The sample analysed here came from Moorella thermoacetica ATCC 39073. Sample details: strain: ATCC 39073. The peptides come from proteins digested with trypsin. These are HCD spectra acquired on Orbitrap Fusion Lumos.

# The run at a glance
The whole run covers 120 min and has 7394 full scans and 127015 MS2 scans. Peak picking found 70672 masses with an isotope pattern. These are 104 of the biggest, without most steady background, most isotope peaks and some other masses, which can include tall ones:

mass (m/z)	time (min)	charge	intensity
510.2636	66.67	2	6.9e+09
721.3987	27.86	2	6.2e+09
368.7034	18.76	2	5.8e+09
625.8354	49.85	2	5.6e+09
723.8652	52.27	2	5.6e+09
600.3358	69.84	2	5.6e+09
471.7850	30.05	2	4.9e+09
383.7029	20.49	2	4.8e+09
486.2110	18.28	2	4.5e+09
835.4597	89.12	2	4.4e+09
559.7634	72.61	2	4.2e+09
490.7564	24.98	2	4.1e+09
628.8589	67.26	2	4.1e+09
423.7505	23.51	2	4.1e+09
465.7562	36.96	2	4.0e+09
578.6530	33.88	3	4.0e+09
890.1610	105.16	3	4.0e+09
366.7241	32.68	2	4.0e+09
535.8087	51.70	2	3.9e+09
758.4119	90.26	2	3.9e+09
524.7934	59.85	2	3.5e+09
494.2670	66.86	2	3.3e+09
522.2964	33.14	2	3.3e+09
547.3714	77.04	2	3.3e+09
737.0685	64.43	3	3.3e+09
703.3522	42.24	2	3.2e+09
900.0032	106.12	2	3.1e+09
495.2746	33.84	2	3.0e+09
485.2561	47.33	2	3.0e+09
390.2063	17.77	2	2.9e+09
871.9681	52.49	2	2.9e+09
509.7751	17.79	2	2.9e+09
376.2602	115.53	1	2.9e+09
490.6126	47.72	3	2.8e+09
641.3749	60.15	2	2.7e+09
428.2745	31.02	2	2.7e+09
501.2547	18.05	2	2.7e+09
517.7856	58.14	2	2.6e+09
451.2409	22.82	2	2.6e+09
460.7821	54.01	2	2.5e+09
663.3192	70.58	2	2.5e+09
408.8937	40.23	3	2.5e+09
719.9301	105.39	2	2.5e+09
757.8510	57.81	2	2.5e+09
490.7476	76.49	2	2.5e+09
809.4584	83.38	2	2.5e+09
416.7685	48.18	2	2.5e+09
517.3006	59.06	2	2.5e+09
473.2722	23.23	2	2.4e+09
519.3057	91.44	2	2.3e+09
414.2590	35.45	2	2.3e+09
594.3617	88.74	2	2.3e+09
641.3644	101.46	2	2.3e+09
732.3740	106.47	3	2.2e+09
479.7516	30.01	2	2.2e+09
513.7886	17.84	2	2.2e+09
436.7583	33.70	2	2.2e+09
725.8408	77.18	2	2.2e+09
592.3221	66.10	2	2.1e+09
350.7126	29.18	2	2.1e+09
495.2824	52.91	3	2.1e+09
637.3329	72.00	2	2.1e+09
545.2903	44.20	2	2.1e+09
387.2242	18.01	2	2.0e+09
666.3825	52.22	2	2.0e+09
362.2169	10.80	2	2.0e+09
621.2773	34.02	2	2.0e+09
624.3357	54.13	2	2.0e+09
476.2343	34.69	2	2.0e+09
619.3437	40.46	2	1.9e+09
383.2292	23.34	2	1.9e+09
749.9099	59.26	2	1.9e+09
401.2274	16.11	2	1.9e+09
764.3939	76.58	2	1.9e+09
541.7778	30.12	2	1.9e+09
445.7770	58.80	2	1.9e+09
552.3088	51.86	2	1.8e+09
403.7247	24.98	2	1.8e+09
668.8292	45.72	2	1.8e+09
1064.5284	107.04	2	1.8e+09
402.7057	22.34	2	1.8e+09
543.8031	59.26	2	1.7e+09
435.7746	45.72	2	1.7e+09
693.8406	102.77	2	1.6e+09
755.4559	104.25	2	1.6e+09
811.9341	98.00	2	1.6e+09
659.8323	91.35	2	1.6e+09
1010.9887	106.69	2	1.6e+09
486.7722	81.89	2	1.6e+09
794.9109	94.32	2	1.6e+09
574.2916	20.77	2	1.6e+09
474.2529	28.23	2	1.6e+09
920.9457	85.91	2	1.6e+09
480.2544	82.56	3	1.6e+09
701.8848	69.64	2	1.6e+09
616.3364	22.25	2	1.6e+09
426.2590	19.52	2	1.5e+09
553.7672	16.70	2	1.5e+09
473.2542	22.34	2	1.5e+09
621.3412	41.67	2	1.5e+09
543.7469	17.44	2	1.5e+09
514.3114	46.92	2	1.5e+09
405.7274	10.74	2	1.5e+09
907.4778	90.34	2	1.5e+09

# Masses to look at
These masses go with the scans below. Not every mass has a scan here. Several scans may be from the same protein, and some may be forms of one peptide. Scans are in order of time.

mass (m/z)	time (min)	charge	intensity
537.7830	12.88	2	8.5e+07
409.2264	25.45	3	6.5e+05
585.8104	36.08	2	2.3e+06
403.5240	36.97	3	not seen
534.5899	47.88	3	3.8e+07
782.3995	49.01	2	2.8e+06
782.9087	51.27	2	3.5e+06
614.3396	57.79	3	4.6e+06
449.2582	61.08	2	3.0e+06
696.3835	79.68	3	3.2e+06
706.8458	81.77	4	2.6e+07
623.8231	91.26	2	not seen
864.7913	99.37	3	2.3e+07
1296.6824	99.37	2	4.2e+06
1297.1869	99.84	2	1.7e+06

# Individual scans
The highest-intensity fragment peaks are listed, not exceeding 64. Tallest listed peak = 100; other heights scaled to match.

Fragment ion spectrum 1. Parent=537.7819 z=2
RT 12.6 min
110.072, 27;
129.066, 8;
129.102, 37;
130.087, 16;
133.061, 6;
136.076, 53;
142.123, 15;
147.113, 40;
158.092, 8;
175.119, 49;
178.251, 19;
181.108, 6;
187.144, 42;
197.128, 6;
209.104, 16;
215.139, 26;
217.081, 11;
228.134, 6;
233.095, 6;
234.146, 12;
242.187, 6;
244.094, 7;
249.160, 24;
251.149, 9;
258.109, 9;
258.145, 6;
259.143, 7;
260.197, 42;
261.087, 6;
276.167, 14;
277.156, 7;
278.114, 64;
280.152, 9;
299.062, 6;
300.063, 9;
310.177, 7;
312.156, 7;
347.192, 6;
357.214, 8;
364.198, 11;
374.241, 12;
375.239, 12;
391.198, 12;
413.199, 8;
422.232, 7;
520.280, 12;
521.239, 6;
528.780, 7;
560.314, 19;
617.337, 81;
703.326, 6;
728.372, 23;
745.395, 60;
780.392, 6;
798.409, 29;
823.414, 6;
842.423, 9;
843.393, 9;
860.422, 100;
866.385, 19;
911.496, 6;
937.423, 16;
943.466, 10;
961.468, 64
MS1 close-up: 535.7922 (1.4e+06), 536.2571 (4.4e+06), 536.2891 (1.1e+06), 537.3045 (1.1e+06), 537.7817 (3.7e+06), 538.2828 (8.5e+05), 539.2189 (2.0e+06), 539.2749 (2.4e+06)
Interpretation: ITDQGGQVTR
Confidence: very high
Protein: Small ribosomal subunit protein bS6 (rpsF, Q2RM72)
Ion assignments:
110.072, 27 = unassigned;
129.066, 8 = unassigned;
129.102, 37 = unassigned;
130.087, 16 = unassigned;
133.061, 6 = unassigned;
136.076, 53 = unassigned;
142.123, 15 = unassigned;
147.113, 40 = unassigned;
158.092, 8 = y1-17;
175.119, 49 = y1;
178.251, 19 = unassigned;
181.108, 6 = unassigned;
187.144, 42 = a2;
197.128, 6 = b2-18;
209.104, 16 = unassigned;
215.139, 26 = b2;
217.081, 11 = internal TD;
228.134, 6 = internal QV;
233.095, 6 = unassigned;
234.146, 12 = unassigned;
242.187, 6 = unassigned;
244.094, 7 = internal DQ;
249.160, 24 = unassigned;
251.149, 9 = unassigned;
258.109, 9 = unassigned;
258.145, 6 = unassigned;
259.143, 7 = y2-17;
260.197, 42 = unassigned;
261.087, 6 = unassigned;
276.167, 14 = y2;
277.156, 7 = unassigned;
278.114, 64 = unassigned;
280.152, 9 = unassigned;
299.062, 6 = unassigned;
300.063, 9 = unassigned;
310.177, 7 = unassigned;
312.156, 7 = b3-18;
347.192, 6 = unassigned;
357.214, 8 = unassigned;
364.198, 11 = y7-18(2+);
374.241, 12 = unassigned;
375.239, 12 = y3;
391.198, 12 = unassigned;
413.199, 8 = unassigned;
422.232, 7 = unassigned;
520.280, 12 = unassigned;
521.239, 6 = unassigned;
528.780, 7 = precursor-18(2+);
560.314, 19 = y5;
617.337, 81 = y6;
703.326, 6 = unassigned;
728.372, 23 = y7-17;
745.395, 60 = y7;
780.392, 6 = unassigned;
798.409, 29 = unassigned;
823.414, 6 = unassigned;
842.423, 9 = unassigned;
843.393, 9 = y8-17;
860.422, 100 = y8;
866.385, 19 = unassigned;
911.496, 6 = unassigned;
937.423, 16 = unassigned;
943.466, 10 = y9-18;
961.468, 64 = y9

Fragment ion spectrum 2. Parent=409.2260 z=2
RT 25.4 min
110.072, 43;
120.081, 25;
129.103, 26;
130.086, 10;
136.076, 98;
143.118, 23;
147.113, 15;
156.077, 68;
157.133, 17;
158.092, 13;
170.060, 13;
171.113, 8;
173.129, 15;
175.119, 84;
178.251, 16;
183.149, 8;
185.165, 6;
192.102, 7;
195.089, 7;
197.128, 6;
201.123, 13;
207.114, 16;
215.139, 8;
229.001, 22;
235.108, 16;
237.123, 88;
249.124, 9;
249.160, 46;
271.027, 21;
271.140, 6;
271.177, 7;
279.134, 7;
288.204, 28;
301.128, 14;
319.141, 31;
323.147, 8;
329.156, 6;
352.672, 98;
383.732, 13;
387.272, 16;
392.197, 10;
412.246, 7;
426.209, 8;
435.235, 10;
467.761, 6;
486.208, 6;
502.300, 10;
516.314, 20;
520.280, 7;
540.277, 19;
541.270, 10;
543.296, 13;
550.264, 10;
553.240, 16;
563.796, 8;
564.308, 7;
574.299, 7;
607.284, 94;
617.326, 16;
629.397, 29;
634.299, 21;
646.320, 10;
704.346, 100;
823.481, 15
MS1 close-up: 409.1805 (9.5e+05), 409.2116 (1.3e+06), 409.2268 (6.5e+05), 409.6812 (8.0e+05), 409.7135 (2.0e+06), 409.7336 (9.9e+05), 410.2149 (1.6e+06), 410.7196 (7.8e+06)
Interpretation: ISDDVIR
Confidence: very high
Protein: Small ribosomal subunit protein bS6 (rpsF, Q2RM72)
Ion assignments:
110.072, 43 = unassigned;
120.081, 25 = unassigned;
129.103, 26 = unassigned;
130.086, 10 = unassigned;
136.076, 98 = unassigned;
143.118, 23 = unassigned;
147.113, 15 = unassigned;
156.077, 68 = unassigned;
157.133, 17 = unassigned;
158.092, 13 = y1-17;
170.060, 13 = unassigned;
171.113, 8 = unassigned;
173.129, 15 = a2;
175.119, 84 = y1;
178.251, 16 = unassigned;
183.149, 8 = unassigned;
185.165, 6 = unassigned;
192.102, 7 = unassigned;
195.089, 7 = unassigned;
197.128, 6 = unassigned;
201.123, 13 = b2;
207.114, 16 = unassigned;
215.139, 8 = unassigned;
229.001, 22 = unassigned;
235.108, 16 = unassigned;
237.123, 88 = unassigned;
249.124, 9 = unassigned;
249.160, 46 = unassigned;
271.027, 21 = unassigned;
271.140, 6 = unassigned;
271.177, 7 = y2-17;
279.134, 7 = unassigned;
288.204, 28 = y2;
301.128, 14 = unassigned;
319.141, 31 = unassigned;
323.147, 8 = unassigned;
329.156, 6 = unassigned;
352.672, 98 = unassigned;
383.732, 13 = unassigned;
387.272, 16 = y3;
392.197, 10 = unassigned;
412.246, 7 = unassigned;
426.209, 8 = unassigned;
435.235, 10 = unassigned;
467.761, 6 = unassigned;
486.208, 6 = unassigned;
502.300, 10 = y4;
516.314, 20 = unassigned;
520.280, 7 = unassigned;
540.277, 19 = unassigned;
541.270, 10 = unassigned;
543.296, 13 = unassigned;
550.264, 10 = unassigned;
553.240, 16 = unassigned;
563.796, 8 = unassigned;
564.308, 7 = unassigned;
574.299, 7 = unassigned;
607.284, 94 = unassigned;
617.326, 16 = y5;
629.397, 29 = unassigned;
634.299, 21 = unassigned;
646.320, 10 = unassigned;
704.346, 100 = unassigned;
823.481, 15 = unassigned

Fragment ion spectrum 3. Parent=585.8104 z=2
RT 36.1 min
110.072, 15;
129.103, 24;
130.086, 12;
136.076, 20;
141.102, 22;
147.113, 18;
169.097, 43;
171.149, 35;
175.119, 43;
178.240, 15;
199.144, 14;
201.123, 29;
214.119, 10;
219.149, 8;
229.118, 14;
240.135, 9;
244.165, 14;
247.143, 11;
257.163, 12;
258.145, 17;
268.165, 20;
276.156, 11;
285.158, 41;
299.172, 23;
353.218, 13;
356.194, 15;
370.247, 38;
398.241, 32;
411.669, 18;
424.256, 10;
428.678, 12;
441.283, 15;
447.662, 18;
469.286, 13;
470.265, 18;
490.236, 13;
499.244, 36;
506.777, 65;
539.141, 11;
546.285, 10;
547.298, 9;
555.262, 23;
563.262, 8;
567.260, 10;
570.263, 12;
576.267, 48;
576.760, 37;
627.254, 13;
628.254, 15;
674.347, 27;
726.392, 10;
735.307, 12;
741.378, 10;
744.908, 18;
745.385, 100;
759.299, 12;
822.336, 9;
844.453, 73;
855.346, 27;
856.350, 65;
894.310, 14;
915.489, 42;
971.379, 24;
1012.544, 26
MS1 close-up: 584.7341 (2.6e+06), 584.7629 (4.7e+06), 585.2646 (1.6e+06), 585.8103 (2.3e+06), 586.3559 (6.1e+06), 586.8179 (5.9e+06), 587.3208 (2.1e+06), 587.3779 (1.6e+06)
Interpretation: GTPAVAQELER
Confidence: very high
Protein: Small ribosomal subunit protein bS6 (rpsF, Q2RM72)
Ion assignments:
110.072, 15 = unassigned;
129.103, 24 = unassigned;
130.086, 12 = unassigned;
136.076, 20 = unassigned;
141.102, 22 = unassigned;
147.113, 18 = unassigned;
169.097, 43 = unassigned;
171.149, 35 = unassigned;
175.119, 43 = y1;
178.240, 15 = unassigned;
199.144, 14 = unassigned;
201.123, 29 = unassigned;
214.119, 10 = unassigned;
219.149, 8 = unassigned;
229.118, 14 = unassigned;
240.135, 9 = unassigned;
244.165, 14 = unassigned;
247.143, 11 = unassigned;
257.163, 12 = unassigned;
258.145, 17 = unassigned;
268.165, 20 = internal PAV;
276.156, 11 = unassigned;
285.158, 41 = unassigned;
299.172, 23 = internal VAQ;
353.218, 13 = unassigned;
356.194, 15 = unassigned;
370.247, 38 = unassigned;
398.241, 32 = unassigned;
411.669, 18 = unassigned;
424.256, 10 = unassigned;
428.678, 12 = unassigned;
441.283, 15 = unassigned;
447.662, 18 = unassigned;
469.286, 13 = unassigned;
470.265, 18 = unassigned;
490.236, 13 = unassigned;
499.244, 36 = unassigned;
506.777, 65 = y9(2+);
539.141, 11 = unassigned;
546.285, 10 = y4;
547.298, 9 = unassigned;
555.262, 23 = unassigned;
563.262, 8 = unassigned;
567.260, 10 = unassigned;
570.263, 12 = unassigned;
576.267, 48 = unassigned;
576.760, 37 = unassigned;
627.254, 13 = unassigned;
628.254, 15 = unassigned;
674.347, 27 = y5;
726.392, 10 = unassigned;
735.307, 12 = unassigned;
741.378, 10 = unassigned;
744.908, 18 = unassigned;
745.385, 100 = y6;
759.299, 12 = unassigned;
822.336, 9 = unassigned;
844.453, 73 = y7;
855.346, 27 = unassigned;
856.350, 65 = unassigned;
894.310, 14 = unassigned;
915.489, 42 = y8;
971.379, 24 = unassigned;
1012.544, 26 = y9

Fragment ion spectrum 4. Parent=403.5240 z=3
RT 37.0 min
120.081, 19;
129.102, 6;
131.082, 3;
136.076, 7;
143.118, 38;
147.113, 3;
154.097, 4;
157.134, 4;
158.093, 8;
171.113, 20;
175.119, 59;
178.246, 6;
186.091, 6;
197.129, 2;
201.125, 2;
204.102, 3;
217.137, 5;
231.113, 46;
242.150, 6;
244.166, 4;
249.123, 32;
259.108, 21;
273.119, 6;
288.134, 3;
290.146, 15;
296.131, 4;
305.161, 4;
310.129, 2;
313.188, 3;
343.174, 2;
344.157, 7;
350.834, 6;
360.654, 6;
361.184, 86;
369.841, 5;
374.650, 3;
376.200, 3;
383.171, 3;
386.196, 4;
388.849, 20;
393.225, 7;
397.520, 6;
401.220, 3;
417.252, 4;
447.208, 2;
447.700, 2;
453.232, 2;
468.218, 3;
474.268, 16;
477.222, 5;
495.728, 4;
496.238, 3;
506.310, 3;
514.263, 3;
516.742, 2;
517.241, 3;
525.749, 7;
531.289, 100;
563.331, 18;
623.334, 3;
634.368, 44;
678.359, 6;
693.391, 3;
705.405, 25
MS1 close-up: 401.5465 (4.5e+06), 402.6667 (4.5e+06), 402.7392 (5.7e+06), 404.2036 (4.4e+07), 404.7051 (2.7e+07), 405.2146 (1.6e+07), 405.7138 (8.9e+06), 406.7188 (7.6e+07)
Interpretation: not identified

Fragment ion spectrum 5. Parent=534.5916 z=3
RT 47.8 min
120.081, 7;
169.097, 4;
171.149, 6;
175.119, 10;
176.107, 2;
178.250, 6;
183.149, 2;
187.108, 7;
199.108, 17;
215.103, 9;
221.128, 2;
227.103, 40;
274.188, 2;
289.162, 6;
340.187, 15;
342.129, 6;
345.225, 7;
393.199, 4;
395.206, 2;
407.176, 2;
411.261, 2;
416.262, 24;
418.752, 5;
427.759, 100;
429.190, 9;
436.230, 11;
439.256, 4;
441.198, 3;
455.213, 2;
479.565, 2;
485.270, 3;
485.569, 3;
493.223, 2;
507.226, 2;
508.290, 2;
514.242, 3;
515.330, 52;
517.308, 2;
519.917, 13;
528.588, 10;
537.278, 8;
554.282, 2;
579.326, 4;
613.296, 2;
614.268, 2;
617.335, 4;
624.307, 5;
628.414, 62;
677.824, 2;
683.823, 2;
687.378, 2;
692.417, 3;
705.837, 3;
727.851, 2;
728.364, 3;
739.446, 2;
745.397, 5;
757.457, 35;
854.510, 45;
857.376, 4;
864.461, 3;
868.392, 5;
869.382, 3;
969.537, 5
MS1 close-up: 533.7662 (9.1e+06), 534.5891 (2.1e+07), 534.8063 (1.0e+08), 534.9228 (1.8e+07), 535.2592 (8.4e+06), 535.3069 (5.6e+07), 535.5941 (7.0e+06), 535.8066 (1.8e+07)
Interpretation: FTQLITDQGGQVTR, carrying a calcium ion in place of two protons (+37.947 Da) at an undetermined site
Confidence: very low
Protein: Small ribosomal subunit protein bS6 (rpsF, Q2RM72), if the peptide is right
Ion assignments:
120.081, 7 = F immonium;
169.097, 4 = unassigned;
171.149, 6 = unassigned;
175.119, 10 = y1;
176.107, 2 = unassigned;
178.250, 6 = unassigned;
183.149, 2 = unassigned;
187.108, 7 = unassigned;
199.108, 17 = unassigned;
215.103, 9 = unassigned;
221.128, 2 = a2;
227.103, 40 = unassigned;
274.188, 2 = unassigned;
289.162, 6 = unassigned;
340.187, 15 = unassigned;
342.129, 6 = unassigned;
345.225, 7 = unassigned;
393.199, 4 = unassigned;
395.206, 2 = unassigned;
407.176, 2 = unassigned;
411.261, 2 = unassigned;
416.262, 24 = unassigned;
418.752, 5 = unassigned;
427.759, 100 = unassigned;
429.190, 9 = unassigned;
436.230, 11 = unassigned;
439.256, 4 = unassigned;
441.198, 3 = unassigned;
455.213, 2 = unassigned;
479.565, 2 = unassigned;
485.270, 3 = unassigned;
485.569, 3 = y13(3+);
493.223, 2 = unassigned;
507.226, 2 = unassigned;
508.290, 2 = unassigned;
514.242, 3 = unassigned;
515.330, 52 = unassigned;
517.308, 2 = unassigned;
519.917, 13 = unassigned;
528.588, 10 = precursor-18(3+);
537.278, 8 = unassigned;
554.282, 2 = unassigned;
579.326, 4 = unassigned;
613.296, 2 = y11(2+);
614.268, 2 = unassigned;
617.335, 4 = y6;
624.307, 5 = unassigned;
628.414, 62 = unassigned;
677.824, 2 = unassigned;
683.823, 2 = unassigned;
687.378, 2 = b6-17;
692.417, 3 = unassigned;
705.837, 3 = unassigned;
727.851, 2 = y13(2+);
728.364, 3 = y7-17;
739.446, 2 = unassigned;
745.397, 5 = y7;
757.457, 35 = unassigned;
854.510, 45 = unassigned;
857.376, 4 = b7;
864.461, 3 = unassigned;
868.392, 5 = unassigned;
869.382, 3 = unassigned;
969.537, 5 = unassigned

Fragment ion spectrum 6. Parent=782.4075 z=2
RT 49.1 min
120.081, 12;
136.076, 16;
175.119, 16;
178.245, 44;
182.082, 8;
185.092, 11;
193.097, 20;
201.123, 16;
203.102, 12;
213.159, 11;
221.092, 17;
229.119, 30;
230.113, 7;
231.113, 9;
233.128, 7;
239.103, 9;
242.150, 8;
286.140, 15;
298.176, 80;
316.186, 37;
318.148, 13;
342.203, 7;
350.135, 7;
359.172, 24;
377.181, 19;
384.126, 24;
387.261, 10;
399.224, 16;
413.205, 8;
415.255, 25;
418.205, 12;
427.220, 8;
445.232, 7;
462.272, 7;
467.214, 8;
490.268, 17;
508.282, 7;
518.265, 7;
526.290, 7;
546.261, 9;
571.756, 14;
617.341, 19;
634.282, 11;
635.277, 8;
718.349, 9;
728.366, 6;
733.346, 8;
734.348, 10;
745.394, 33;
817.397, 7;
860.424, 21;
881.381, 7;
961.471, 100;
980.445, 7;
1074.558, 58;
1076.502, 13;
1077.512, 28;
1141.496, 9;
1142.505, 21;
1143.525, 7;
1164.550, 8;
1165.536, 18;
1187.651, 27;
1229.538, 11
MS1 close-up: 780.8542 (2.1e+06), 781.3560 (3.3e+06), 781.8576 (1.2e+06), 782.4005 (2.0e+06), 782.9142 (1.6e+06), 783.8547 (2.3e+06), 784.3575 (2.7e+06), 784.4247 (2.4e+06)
Against scan 1, the neutral mass is about 489.25 Da heavier. Recurring here: that scan's y1, y6, y7, y8 and y9.
Interpretation: FTQLITDQGGQVTR
Confidence: very high
Protein: Small ribosomal subunit protein bS6 (rpsF, Q2RM72)
Ion assignments:
120.081, 12 = F immonium;
136.076, 16 = unassigned;
175.119, 16 = y1;
178.245, 44 = unassigned;
182.082, 8 = unassigned;
185.092, 11 = unassigned;
193.097, 20 = unassigned;
201.123, 16 = unassigned;
203.102, 12 = unassigned;
213.159, 11 = unassigned;
221.092, 17 = unassigned;
229.119, 30 = unassigned;
230.113, 7 = unassigned;
231.113, 9 = b2-18;
233.128, 7 = unassigned;
239.103, 9 = unassigned;
242.150, 8 = unassigned;
286.140, 15 = unassigned;
298.176, 80 = unassigned;
316.186, 37 = unassigned;
318.148, 13 = unassigned;
342.203, 7 = unassigned;
350.135, 7 = unassigned;
359.172, 24 = b3-18;
377.181, 19 = b3;
384.126, 24 = unassigned;
387.261, 10 = unassigned;
399.224, 16 = unassigned;
413.205, 8 = unassigned;
415.255, 25 = unassigned;
418.205, 12 = unassigned;
427.220, 8 = unassigned;
445.232, 7 = unassigned;
462.272, 7 = a4;
467.214, 8 = unassigned;
490.268, 17 = b4;
508.282, 7 = unassigned;
518.265, 7 = unassigned;
526.290, 7 = unassigned;
546.261, 9 = unassigned;
571.756, 14 = unassigned;
617.341, 19 = y6;
634.282, 11 = unassigned;
635.277, 8 = unassigned;
718.349, 9 = unassigned;
728.366, 6 = y7-17;
733.346, 8 = unassigned;
734.348, 10 = unassigned;
745.394, 33 = y7;
817.397, 7 = unassigned;
860.424, 21 = y8;
881.381, 7 = unassigned;
961.471, 100 = y9;
980.445, 7 = unassigned;
1074.558, 58 = y10;
1076.502, 13 = unassigned;
1077.512, 28 = unassigned;
1141.496, 9 = unassigned;
1142.505, 21 = unassigned;
1143.525, 7 = unassigned;
1164.550, 8 = unassigned;
1165.536, 18 = unassigned;
1187.651, 27 = y11;
1229.538, 11 = unassigned
Probable co-eluting peptide: GYISPYM[Oxidation]VTDNER [z=2] - b2 at 221.09, y3 at 418.21, b5 at 518.27, y5 at 634.28, y6 at 733.35

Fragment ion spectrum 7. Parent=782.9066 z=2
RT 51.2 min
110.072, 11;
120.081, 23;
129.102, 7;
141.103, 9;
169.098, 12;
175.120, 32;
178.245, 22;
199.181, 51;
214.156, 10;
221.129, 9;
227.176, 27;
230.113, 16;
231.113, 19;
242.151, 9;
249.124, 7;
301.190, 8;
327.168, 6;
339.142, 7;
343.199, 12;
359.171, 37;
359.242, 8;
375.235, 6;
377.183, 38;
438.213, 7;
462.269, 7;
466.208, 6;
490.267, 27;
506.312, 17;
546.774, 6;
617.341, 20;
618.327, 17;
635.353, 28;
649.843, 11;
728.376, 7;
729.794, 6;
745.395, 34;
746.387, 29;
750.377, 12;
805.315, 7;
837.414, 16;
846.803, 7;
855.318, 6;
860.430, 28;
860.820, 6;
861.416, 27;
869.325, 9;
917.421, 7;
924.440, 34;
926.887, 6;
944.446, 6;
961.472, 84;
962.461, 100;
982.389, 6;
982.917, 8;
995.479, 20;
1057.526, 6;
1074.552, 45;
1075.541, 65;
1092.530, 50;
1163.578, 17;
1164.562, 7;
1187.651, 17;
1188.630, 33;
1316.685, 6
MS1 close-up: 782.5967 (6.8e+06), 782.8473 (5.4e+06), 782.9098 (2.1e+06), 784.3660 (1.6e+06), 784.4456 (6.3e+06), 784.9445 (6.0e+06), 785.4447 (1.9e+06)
Against scan 6, the neutral mass is about 1.00 Da heavier. Shared peaks include scan 6's b3, b4, y1 and y6. Shifted by that mass: scan 6's y7 to 746.39, y8 to 861.42, y9 to 962.46, y10 to 1075.54, y11 to 1188.63.
Interpretation: FTQLITDQ[Deamidated]GGQVTR
Confidence: low
Other possibilities: FTQLITDQGGQ[Deamidated]VTR (very low); FTQLITDQGGQVTR selected as M+1 (very low)
Protein: Small ribosomal subunit protein bS6 (rpsF, Q2RM72)
Ion assignments under the best match:
110.072, 11 = unassigned;
120.081, 23 = F immonium;
129.102, 7 = unassigned;
141.103, 9 = unassigned;
169.098, 12 = unassigned;
175.120, 32 = y1;
178.245, 22 = unassigned;
199.181, 51 = internal LI-28;
214.156, 10 = internal QL-28;
221.129, 9 = a2;
227.176, 27 = internal LI;
230.113, 16 = internal TQ;
231.113, 19 = b2-18;
242.151, 9 = internal QL;
249.124, 7 = b2;
301.190, 8 = unassigned;
327.168, 6 = unassigned;
339.142, 7 = unassigned;
343.199, 12 = internal TQL;
359.171, 37 = b3-18;
359.242, 8 = unassigned;
375.235, 6 = y3;
377.183, 38 = b3;
438.213, 7 = unassigned;
462.269, 7 = a4;
466.208, 6 = unassigned;
490.267, 27 = b4;
506.312, 17 = unassigned;
546.774, 6 = unassigned;
617.341, 20 = y6;
618.327, 17 = unassigned;
635.353, 28 = unassigned;
649.843, 11 = y12-18(2+);
728.376, 7 = y7-18;
729.794, 6 = unassigned;
745.395, 34 = unassigned;
746.387, 29 = y7;
750.377, 12 = unassigned;
805.315, 7 = unassigned;
837.414, 16 = unassigned;
846.803, 7 = unassigned;
855.318, 6 = unassigned;
860.430, 28 = unassigned;
860.820, 6 = unassigned;
861.416, 27 = y8;
869.325, 9 = unassigned;
917.421, 7 = unassigned;
924.440, 34 = unassigned;
926.887, 6 = unassigned;
944.446, 6 = y9-18;
961.472, 84 = unassigned;
962.461, 100 = y9;
982.389, 6 = unassigned;
982.917, 8 = unassigned;
995.479, 20 = unassigned;
1057.526, 6 = y10-18;
1074.552, 45 = unassigned;
1075.541, 65 = y10;
1092.530, 50 = unassigned;
1163.578, 17 = unassigned;
1164.562, 7 = unassigned;
1187.651, 17 = unassigned;
1188.630, 33 = y11;
1316.685, 6 = y12

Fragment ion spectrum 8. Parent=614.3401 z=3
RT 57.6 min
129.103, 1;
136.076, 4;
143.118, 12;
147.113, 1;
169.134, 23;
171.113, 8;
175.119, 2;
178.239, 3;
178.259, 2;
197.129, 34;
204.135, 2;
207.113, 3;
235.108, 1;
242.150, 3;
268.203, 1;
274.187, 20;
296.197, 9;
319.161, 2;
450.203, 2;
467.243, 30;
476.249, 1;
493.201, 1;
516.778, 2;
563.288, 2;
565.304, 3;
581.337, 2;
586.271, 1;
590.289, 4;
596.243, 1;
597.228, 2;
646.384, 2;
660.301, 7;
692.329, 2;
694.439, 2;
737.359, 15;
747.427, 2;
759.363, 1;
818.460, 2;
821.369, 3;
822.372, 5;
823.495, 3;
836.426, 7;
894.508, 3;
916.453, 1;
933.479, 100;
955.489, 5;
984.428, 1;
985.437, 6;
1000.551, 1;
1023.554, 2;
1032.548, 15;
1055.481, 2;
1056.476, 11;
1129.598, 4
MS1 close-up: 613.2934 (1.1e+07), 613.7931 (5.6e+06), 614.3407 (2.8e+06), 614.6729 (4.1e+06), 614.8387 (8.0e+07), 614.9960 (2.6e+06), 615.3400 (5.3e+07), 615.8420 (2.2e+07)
Interpretation: VIRPDLEAEATTAVVEK
Confidence: high
Protein: Small ribosomal subunit protein bS6 (rpsF, Q2RM72)
Ion assignments:
129.103, 1 = y1-18;
136.076, 4 = unassigned;
143.118, 12 = unassigned;
147.113, 1 = y1;
169.134, 23 = unassigned;
171.113, 8 = unassigned;
175.119, 2 = unassigned;
178.239, 3 = unassigned;
178.259, 2 = unassigned;
197.129, 34 = unassigned;
204.135, 2 = unassigned;
207.113, 3 = unassigned;
235.108, 1 = unassigned;
242.150, 3 = unassigned;
268.203, 1 = unassigned;
274.187, 20 = unassigned;
296.197, 9 = unassigned;
319.161, 2 = unassigned;
450.203, 2 = unassigned;
467.243, 30 = unassigned;
476.249, 1 = unassigned;
493.201, 1 = unassigned;
516.778, 2 = unassigned;
563.288, 2 = unassigned;
565.304, 3 = unassigned;
581.337, 2 = b5;
586.271, 1 = unassigned;
590.289, 4 = unassigned;
596.243, 1 = unassigned;
597.228, 2 = unassigned;
646.384, 2 = y6;
660.301, 7 = unassigned;
692.329, 2 = unassigned;
694.439, 2 = unassigned;
737.359, 15 = unassigned;
747.427, 2 = y7;
759.363, 1 = unassigned;
818.460, 2 = y8;
821.369, 3 = unassigned;
822.372, 5 = unassigned;
823.495, 3 = unassigned;
836.426, 7 = unassigned;
894.508, 3 = b8;
916.453, 1 = unassigned;
933.479, 100 = unassigned;
955.489, 5 = unassigned;
984.428, 1 = unassigned;
985.437, 6 = unassigned;
1000.551, 1 = unassigned;
1023.554, 2 = b9;
1032.548, 15 = unassigned;
1055.481, 2 = unassigned;
1056.476, 11 = unassigned;
1129.598, 4 = unassigned

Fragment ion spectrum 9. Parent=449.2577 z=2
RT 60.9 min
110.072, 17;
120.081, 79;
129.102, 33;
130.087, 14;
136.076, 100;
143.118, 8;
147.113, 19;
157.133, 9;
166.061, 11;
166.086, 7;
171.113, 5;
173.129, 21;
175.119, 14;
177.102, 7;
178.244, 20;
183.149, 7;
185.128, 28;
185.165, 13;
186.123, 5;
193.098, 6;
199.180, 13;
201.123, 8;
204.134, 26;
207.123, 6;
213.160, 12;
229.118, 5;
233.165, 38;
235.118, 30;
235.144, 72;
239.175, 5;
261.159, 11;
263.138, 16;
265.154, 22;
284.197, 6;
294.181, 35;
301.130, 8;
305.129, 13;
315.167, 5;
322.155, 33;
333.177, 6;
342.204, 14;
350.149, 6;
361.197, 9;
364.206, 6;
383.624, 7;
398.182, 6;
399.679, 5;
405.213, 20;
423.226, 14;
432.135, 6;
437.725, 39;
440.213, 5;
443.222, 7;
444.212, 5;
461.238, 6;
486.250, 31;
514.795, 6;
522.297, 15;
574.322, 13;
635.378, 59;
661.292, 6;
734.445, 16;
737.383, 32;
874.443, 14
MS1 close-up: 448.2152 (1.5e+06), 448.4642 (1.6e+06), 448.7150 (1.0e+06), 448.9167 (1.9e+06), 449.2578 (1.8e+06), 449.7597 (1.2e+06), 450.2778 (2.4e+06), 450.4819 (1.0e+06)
Interpretation: YVLVEFK
Confidence: very high
Protein: Small ribosomal subunit protein bS6 (rpsF, Q2RM72)
Ion assignments:
110.072, 17 = unassigned;
120.081, 79 = F immonium;
129.102, 33 = y1-18;
130.087, 14 = y1-17;
136.076, 100 = Y immonium;
143.118, 8 = unassigned;
147.113, 19 = y1;
157.133, 9 = unassigned;
166.061, 11 = unassigned;
166.086, 7 = unassigned;
171.113, 5 = unassigned;
173.129, 21 = unassigned;
175.119, 14 = unassigned;
177.102, 7 = unassigned;
178.244, 20 = unassigned;
183.149, 7 = unassigned;
185.128, 28 = unassigned;
185.165, 13 = internal VL-28;
186.123, 5 = unassigned;
193.098, 6 = unassigned;
199.180, 13 = unassigned;
201.123, 8 = internal VE-28;
204.134, 26 = unassigned;
207.123, 6 = unassigned;
213.160, 12 = internal VL;
229.118, 5 = internal VE;
233.165, 38 = unassigned;
235.118, 30 = unassigned;
235.144, 72 = a2;
239.175, 5 = unassigned;
261.159, 11 = unassigned;
263.138, 16 = b2;
265.154, 22 = unassigned;
284.197, 6 = unassigned;
294.181, 35 = y2;
301.130, 8 = unassigned;
305.129, 13 = unassigned;
315.167, 5 = unassigned;
322.155, 33 = unassigned;
333.177, 6 = unassigned;
342.204, 14 = internal LVE;
350.149, 6 = unassigned;
361.197, 9 = unassigned;
364.206, 6 = unassigned;
383.624, 7 = unassigned;
398.182, 6 = unassigned;
399.679, 5 = unassigned;
405.213, 20 = y3-18;
423.226, 14 = y3;
432.135, 6 = unassigned;
437.725, 39 = unassigned;
440.213, 5 = unassigned;
443.222, 7 = unassigned;
444.212, 5 = unassigned;
461.238, 6 = unassigned;
486.250, 31 = unassigned;
514.795, 6 = unassigned;
522.297, 15 = y4;
574.322, 13 = unassigned;
635.378, 59 = y5;
661.292, 6 = unassigned;
734.445, 16 = y6;
737.383, 32 = unassigned;
874.443, 14 = unassigned

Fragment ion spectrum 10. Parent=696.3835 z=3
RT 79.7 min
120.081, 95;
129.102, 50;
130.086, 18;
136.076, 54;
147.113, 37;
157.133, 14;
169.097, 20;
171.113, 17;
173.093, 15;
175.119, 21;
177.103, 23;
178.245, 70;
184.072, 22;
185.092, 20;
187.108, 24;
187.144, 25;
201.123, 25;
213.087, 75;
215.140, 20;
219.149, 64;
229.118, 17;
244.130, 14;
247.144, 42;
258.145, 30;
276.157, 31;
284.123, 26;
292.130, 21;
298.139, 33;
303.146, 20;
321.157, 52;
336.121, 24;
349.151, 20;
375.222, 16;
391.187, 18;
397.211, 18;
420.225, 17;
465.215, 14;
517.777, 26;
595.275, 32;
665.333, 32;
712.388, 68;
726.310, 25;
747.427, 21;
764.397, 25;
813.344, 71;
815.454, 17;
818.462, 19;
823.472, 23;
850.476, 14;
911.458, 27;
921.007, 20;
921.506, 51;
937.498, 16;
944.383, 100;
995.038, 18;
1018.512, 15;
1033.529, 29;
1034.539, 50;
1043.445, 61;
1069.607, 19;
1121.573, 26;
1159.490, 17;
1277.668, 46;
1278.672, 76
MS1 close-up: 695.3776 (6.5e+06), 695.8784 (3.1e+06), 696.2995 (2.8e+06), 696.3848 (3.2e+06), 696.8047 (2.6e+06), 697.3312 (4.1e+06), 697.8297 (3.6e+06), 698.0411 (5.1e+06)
Compared with scan 8, the neutral mass is about 246.13 Da heavier. The peaks in common include that scan's y1, y7 and y8.
Interpretation: VFVIRPDLEAEATTAVVEK
Confidence: high
Protein: Small ribosomal subunit protein bS6 (rpsF, Q2RM72)
Ion assignments:
120.081, 95 = F immonium;
129.102, 50 = y1-18;
130.086, 18 = y1-17;
136.076, 54 = unassigned;
147.113, 37 = y1;
157.133, 14 = unassigned;
169.097, 20 = unassigned;
171.113, 17 = unassigned;
173.093, 15 = unassigned;
175.119, 21 = unassigned;
177.103, 23 = unassigned;
178.245, 70 = unassigned;
184.072, 22 = unassigned;
185.092, 20 = unassigned;
187.108, 24 = unassigned;
187.144, 25 = unassigned;
201.123, 25 = unassigned;
213.087, 75 = unassigned;
215.140, 20 = unassigned;
219.149, 64 = a2;
229.118, 17 = unassigned;
244.130, 14 = unassigned;
247.144, 42 = b2;
258.145, 30 = y2-18;
276.157, 31 = y2;
284.123, 26 = unassigned;
292.130, 21 = unassigned;
298.139, 33 = unassigned;
303.146, 20 = unassigned;
321.157, 52 = unassigned;
336.121, 24 = unassigned;
349.151, 20 = unassigned;
375.222, 16 = y3;
391.187, 18 = unassigned;
397.211, 18 = unassigned;
420.225, 17 = unassigned;
465.215, 14 = unassigned;
517.777, 26 = unassigned;
595.275, 32 = unassigned;
665.333, 32 = unassigned;
712.388, 68 = b13-18(2+);
726.310, 25 = unassigned;
747.427, 21 = y7;
764.397, 25 = unassigned;
813.344, 71 = unassigned;
815.454, 17 = unassigned;
818.462, 19 = y8;
823.472, 23 = unassigned;
850.476, 14 = unassigned;
911.458, 27 = unassigned;
921.007, 20 = y17(2+);
921.506, 51 = unassigned;
937.498, 16 = unassigned;
944.383, 100 = unassigned;
995.038, 18 = unassigned;
1018.512, 15 = unassigned;
1033.529, 29 = unassigned;
1034.539, 50 = unassigned;
1043.445, 61 = unassigned;
1069.607, 19 = b9;
1121.573, 26 = unassigned;
1159.490, 17 = unassigned;
1277.668, 46 = unassigned;
1278.672, 76 = unassigned

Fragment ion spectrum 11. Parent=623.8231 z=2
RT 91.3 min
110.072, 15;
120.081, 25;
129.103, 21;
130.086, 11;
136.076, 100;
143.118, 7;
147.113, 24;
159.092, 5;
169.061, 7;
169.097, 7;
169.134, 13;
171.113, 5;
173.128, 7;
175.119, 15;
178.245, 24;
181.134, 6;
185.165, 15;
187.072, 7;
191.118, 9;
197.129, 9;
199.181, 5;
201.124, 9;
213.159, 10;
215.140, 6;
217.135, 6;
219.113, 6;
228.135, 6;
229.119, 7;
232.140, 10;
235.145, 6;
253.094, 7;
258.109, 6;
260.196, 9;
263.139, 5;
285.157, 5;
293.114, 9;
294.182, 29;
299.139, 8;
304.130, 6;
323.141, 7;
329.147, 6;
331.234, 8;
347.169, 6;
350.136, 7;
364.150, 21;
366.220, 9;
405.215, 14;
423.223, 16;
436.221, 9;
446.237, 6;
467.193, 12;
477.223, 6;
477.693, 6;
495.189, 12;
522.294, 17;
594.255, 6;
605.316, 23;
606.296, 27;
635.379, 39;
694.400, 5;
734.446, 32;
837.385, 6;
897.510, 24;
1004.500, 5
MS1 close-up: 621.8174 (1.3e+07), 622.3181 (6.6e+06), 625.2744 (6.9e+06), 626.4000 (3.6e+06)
Relative to scan 9, the neutral mass is about 349.13 Da heavier. Shared peaks include that scan's y1, y2, y3, y4, y5 and y6.
Interpretation: EGYYVLVEFK
Confidence: very high
Protein: Small ribosomal subunit protein bS6 (rpsF, Q2RM72)
Ion assignments:
110.072, 15 = unassigned;
120.081, 25 = F immonium;
129.103, 21 = y1-18;
130.086, 11 = y1-17;
136.076, 100 = Y immonium;
143.118, 7 = unassigned;
147.113, 24 = y1;
159.092, 5 = unassigned;
169.061, 7 = b2-18;
169.097, 7 = unassigned;
169.134, 13 = unassigned;
171.113, 5 = unassigned;
173.128, 7 = unassigned;
175.119, 15 = unassigned;
178.245, 24 = unassigned;
181.134, 6 = unassigned;
185.165, 15 = internal VL-28;
187.072, 7 = b2;
191.118, 9 = unassigned;
197.129, 9 = unassigned;
199.181, 5 = unassigned;
201.124, 9 = internal VE-28;
213.159, 10 = internal VL;
215.140, 6 = unassigned;
217.135, 6 = unassigned;
219.113, 6 = unassigned;
228.135, 6 = unassigned;
229.119, 7 = internal VE;
232.140, 10 = unassigned;
235.145, 6 = internal YV-28;
253.094, 7 = unassigned;
258.109, 6 = unassigned;
260.196, 9 = unassigned;
263.139, 5 = internal YV;
285.157, 5 = unassigned;
293.114, 9 = unassigned;
294.182, 29 = y2;
299.139, 8 = unassigned;
304.130, 6 = unassigned;
323.141, 7 = unassigned;
329.147, 6 = unassigned;
331.234, 8 = unassigned;
347.169, 6 = unassigned;
350.136, 7 = b3;
364.150, 21 = unassigned;
366.220, 9 = unassigned;
405.215, 14 = y3-18;
423.223, 16 = y3;
436.221, 9 = unassigned;
446.237, 6 = unassigned;
467.193, 12 = unassigned;
477.223, 6 = unassigned;
477.693, 6 = unassigned;
495.189, 12 = b4-18;
522.294, 17 = y4;
594.255, 6 = b5-18;
605.316, 23 = unassigned;
606.296, 27 = unassigned;
635.379, 39 = y5;
694.400, 5 = unassigned;
734.446, 32 = y6;
837.385, 6 = unassigned;
897.510, 24 = y7;
1004.500, 5 = unassigned

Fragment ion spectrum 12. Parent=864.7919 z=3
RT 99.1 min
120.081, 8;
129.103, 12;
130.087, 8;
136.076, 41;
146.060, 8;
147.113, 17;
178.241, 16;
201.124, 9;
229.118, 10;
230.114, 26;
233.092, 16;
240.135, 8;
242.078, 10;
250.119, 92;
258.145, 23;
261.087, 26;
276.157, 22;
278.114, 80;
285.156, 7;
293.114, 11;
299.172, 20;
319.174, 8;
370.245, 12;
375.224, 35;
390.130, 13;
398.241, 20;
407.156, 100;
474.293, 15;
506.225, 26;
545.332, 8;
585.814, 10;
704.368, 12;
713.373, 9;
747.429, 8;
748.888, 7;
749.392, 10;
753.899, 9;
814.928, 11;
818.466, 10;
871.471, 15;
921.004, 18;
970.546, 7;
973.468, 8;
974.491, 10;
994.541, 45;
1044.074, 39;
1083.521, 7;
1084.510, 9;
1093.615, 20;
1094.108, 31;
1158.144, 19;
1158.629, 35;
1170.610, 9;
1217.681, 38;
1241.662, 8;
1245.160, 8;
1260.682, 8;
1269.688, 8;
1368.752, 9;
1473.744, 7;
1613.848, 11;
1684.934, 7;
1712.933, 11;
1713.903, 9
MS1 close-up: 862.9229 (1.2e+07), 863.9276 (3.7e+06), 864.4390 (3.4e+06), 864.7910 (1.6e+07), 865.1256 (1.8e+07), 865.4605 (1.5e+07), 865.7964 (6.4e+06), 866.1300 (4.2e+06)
Relative to scan 10, this peptide measures about 505.23 Da heavier. Shared peaks include that scan's y1, y2, y3, y7, y8 and y17(2+).
Interpretation: NYEVVFVIRPDLEAEATTAVVEK
Confidence: very high
Protein: Small ribosomal subunit protein bS6 (rpsF, Q2RM72)
Ion assignments:
120.081, 8 = F immonium;
129.103, 12 = y1-18;
130.087, 8 = y1-17;
136.076, 41 = Y immonium;
146.060, 8 = unassigned;
147.113, 17 = y1;
178.241, 16 = unassigned;
201.124, 9 = internal EV-28;
229.118, 10 = internal EV;
230.114, 26 = unassigned;
233.092, 16 = unassigned;
240.135, 8 = unassigned;
242.078, 10 = unassigned;
250.119, 92 = a2;
258.145, 23 = y2-18;
261.087, 26 = b2-17;
276.157, 22 = y2;
278.114, 80 = b2;
285.156, 7 = unassigned;
293.114, 11 = internal YE;
299.172, 20 = unassigned;
319.174, 8 = unassigned;
370.245, 12 = unassigned;
375.224, 35 = y3;
390.130, 13 = b3-17;
398.241, 20 = unassigned;
407.156, 100 = b3;
474.293, 15 = y4;
506.225, 26 = b4;
545.332, 8 = y5;
585.814, 10 = unassigned;
704.368, 12 = unassigned;
713.373, 9 = unassigned;
747.429, 8 = y7;
748.888, 7 = unassigned;
749.392, 10 = unassigned;
753.899, 9 = unassigned;
814.928, 11 = y15(2+);
818.466, 10 = y8;
871.471, 15 = y16(2+);
921.004, 18 = y17(2+);
970.546, 7 = unassigned;
973.468, 8 = unassigned;
974.491, 10 = unassigned;
994.541, 45 = y18(2+);
1044.074, 39 = y19(2+);
1083.521, 7 = unassigned;
1084.510, 9 = unassigned;
1093.615, 20 = y20(2+);
1094.108, 31 = y20(2+) M+1;
1158.144, 19 = y21(2+);
1158.629, 35 = unassigned;
1170.610, 9 = unassigned;
1217.681, 38 = b10;
1241.662, 8 = unassigned;
1245.160, 8 = unassigned;
1260.682, 8 = y12;
1269.688, 8 = unassigned;
1368.752, 9 = unassigned;
1473.744, 7 = unassigned;
1613.848, 11 = unassigned;
1684.934, 7 = unassigned;
1712.933, 11 = unassigned;
1713.903, 9 = unassigned

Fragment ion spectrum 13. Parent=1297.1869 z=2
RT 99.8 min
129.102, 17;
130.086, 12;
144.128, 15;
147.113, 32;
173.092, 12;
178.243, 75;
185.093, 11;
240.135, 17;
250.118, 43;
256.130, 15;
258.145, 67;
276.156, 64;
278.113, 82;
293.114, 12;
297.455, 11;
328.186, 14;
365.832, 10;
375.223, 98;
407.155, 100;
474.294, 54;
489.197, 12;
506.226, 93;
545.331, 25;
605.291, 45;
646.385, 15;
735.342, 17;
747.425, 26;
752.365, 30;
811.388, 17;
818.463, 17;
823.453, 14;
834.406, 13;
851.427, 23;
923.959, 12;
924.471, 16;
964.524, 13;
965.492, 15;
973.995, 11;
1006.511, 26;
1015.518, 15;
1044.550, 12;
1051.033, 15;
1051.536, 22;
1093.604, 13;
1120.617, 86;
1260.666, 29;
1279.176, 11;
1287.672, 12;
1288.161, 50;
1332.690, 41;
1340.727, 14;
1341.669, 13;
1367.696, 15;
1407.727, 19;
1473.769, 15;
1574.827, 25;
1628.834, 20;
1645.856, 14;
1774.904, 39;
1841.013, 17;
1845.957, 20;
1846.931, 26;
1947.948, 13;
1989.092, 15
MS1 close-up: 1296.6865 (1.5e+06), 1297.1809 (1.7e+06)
Interpretation: NYEVVFVIRPDLEAEATTAVVEK selected as M+1
Confidence: very high
Protein: Small ribosomal subunit protein bS6 (rpsF, Q2RM72)
Ion assignments:
129.102, 17 = y1-18;
130.086, 12 = y1-17;
144.128, 15 = unassigned;
147.113, 32 = y1;
173.092, 12 = internal AT;
178.243, 75 = unassigned;
185.093, 11 = unassigned;
240.135, 17 = unassigned;
250.118, 43 = a2;
256.130, 15 = unassigned;
258.145, 67 = y2-18;
276.156, 64 = y2;
278.113, 82 = b2;
293.114, 12 = internal YE;
297.455, 11 = unassigned;
328.186, 14 = internal EVV;
365.832, 10 = unassigned;
375.223, 98 = y3;
407.155, 100 = b3;
474.294, 54 = y4;
489.197, 12 = b4-17;
506.226, 93 = b4;
545.331, 25 = y5;
605.291, 45 = b5;
646.385, 15 = y6;
735.342, 17 = b6-17;
747.425, 26 = y7;
752.365, 30 = b6;
811.388, 17 = unassigned;
818.463, 17 = y8;
823.453, 14 = unassigned;
834.406, 13 = b7-17;
851.427, 23 = b7;
923.959, 12 = unassigned;
924.471, 16 = unassigned;
964.524, 13 = b8;
965.492, 15 = b17-17(2+);
973.995, 11 = b17(2+);
1006.511, 26 = unassigned;
1015.518, 15 = b18-18(2+);
1044.550, 12 = unassigned;
1051.033, 15 = b19-18(2+);
1051.536, 22 = b19-17(2+);
1093.604, 13 = y20(2+);
1120.617, 86 = b9;
1260.666, 29 = y12;
1279.176, 11 = unassigned;
1287.672, 12 = precursor-18(2+);
1288.161, 50 = precursor-17(2+);
1332.690, 41 = b11;
1340.727, 14 = unassigned;
1341.669, 13 = unassigned;
1367.696, 15 = unassigned;
1407.727, 19 = unassigned;
1473.769, 15 = unassigned;
1574.827, 25 = b13;
1628.834, 20 = y15;
1645.856, 14 = b14;
1774.904, 39 = b15;
1841.013, 17 = y17;
1845.957, 20 = b16;
1846.931, 26 = unassigned;
1947.948, 13 = unassigned;
1989.092, 15 = unassigned

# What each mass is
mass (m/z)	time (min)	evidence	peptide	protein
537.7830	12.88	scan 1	ITDQGGQVTR	rpsF
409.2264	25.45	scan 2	ISDDVIR	rpsF
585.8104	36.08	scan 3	GTPAVAQELER	rpsF
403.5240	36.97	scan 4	unassigned	-
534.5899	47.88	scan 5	FTQLITDQGGQVTR, carrying a calcium ion in place of two protons (+37.947 Da) at an undetermined site (only a guess)	rpsF, if the peptide is right
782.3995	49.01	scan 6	FTQLITDQGGQVTR	rpsF
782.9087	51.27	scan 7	FTQLITDQ[Deamidated]GGQVTR (modification uncertain)	rpsF
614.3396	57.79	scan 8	VIRPDLEAEATTAVVEK	rpsF
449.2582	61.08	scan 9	YVLVEFK	rpsF
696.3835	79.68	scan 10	VFVIRPDLEAEATTAVVEK	rpsF
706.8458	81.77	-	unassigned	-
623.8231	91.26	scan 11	EGYYVLVEFK	rpsF
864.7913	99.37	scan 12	NYEVVFVIRPDLEAEATTAVVEK	rpsF
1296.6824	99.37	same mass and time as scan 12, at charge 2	NYEVVFVIRPDLEAEATTAVVEK	rpsF
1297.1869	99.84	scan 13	NYEVVFVIRPDLEAEATTAVVEK selected as M+1	rpsF

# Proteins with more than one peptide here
- Scans 1, 2, 3, 6, 7, 8, 9, 10, 11, 12 and 13: 9 peptides of Small ribosomal subunit protein bS6 (rpsF, Q2RM72). These scans cover residues 3-39, 57-77 and 81-87 of its 98 residues. Scan 5 may belong here too.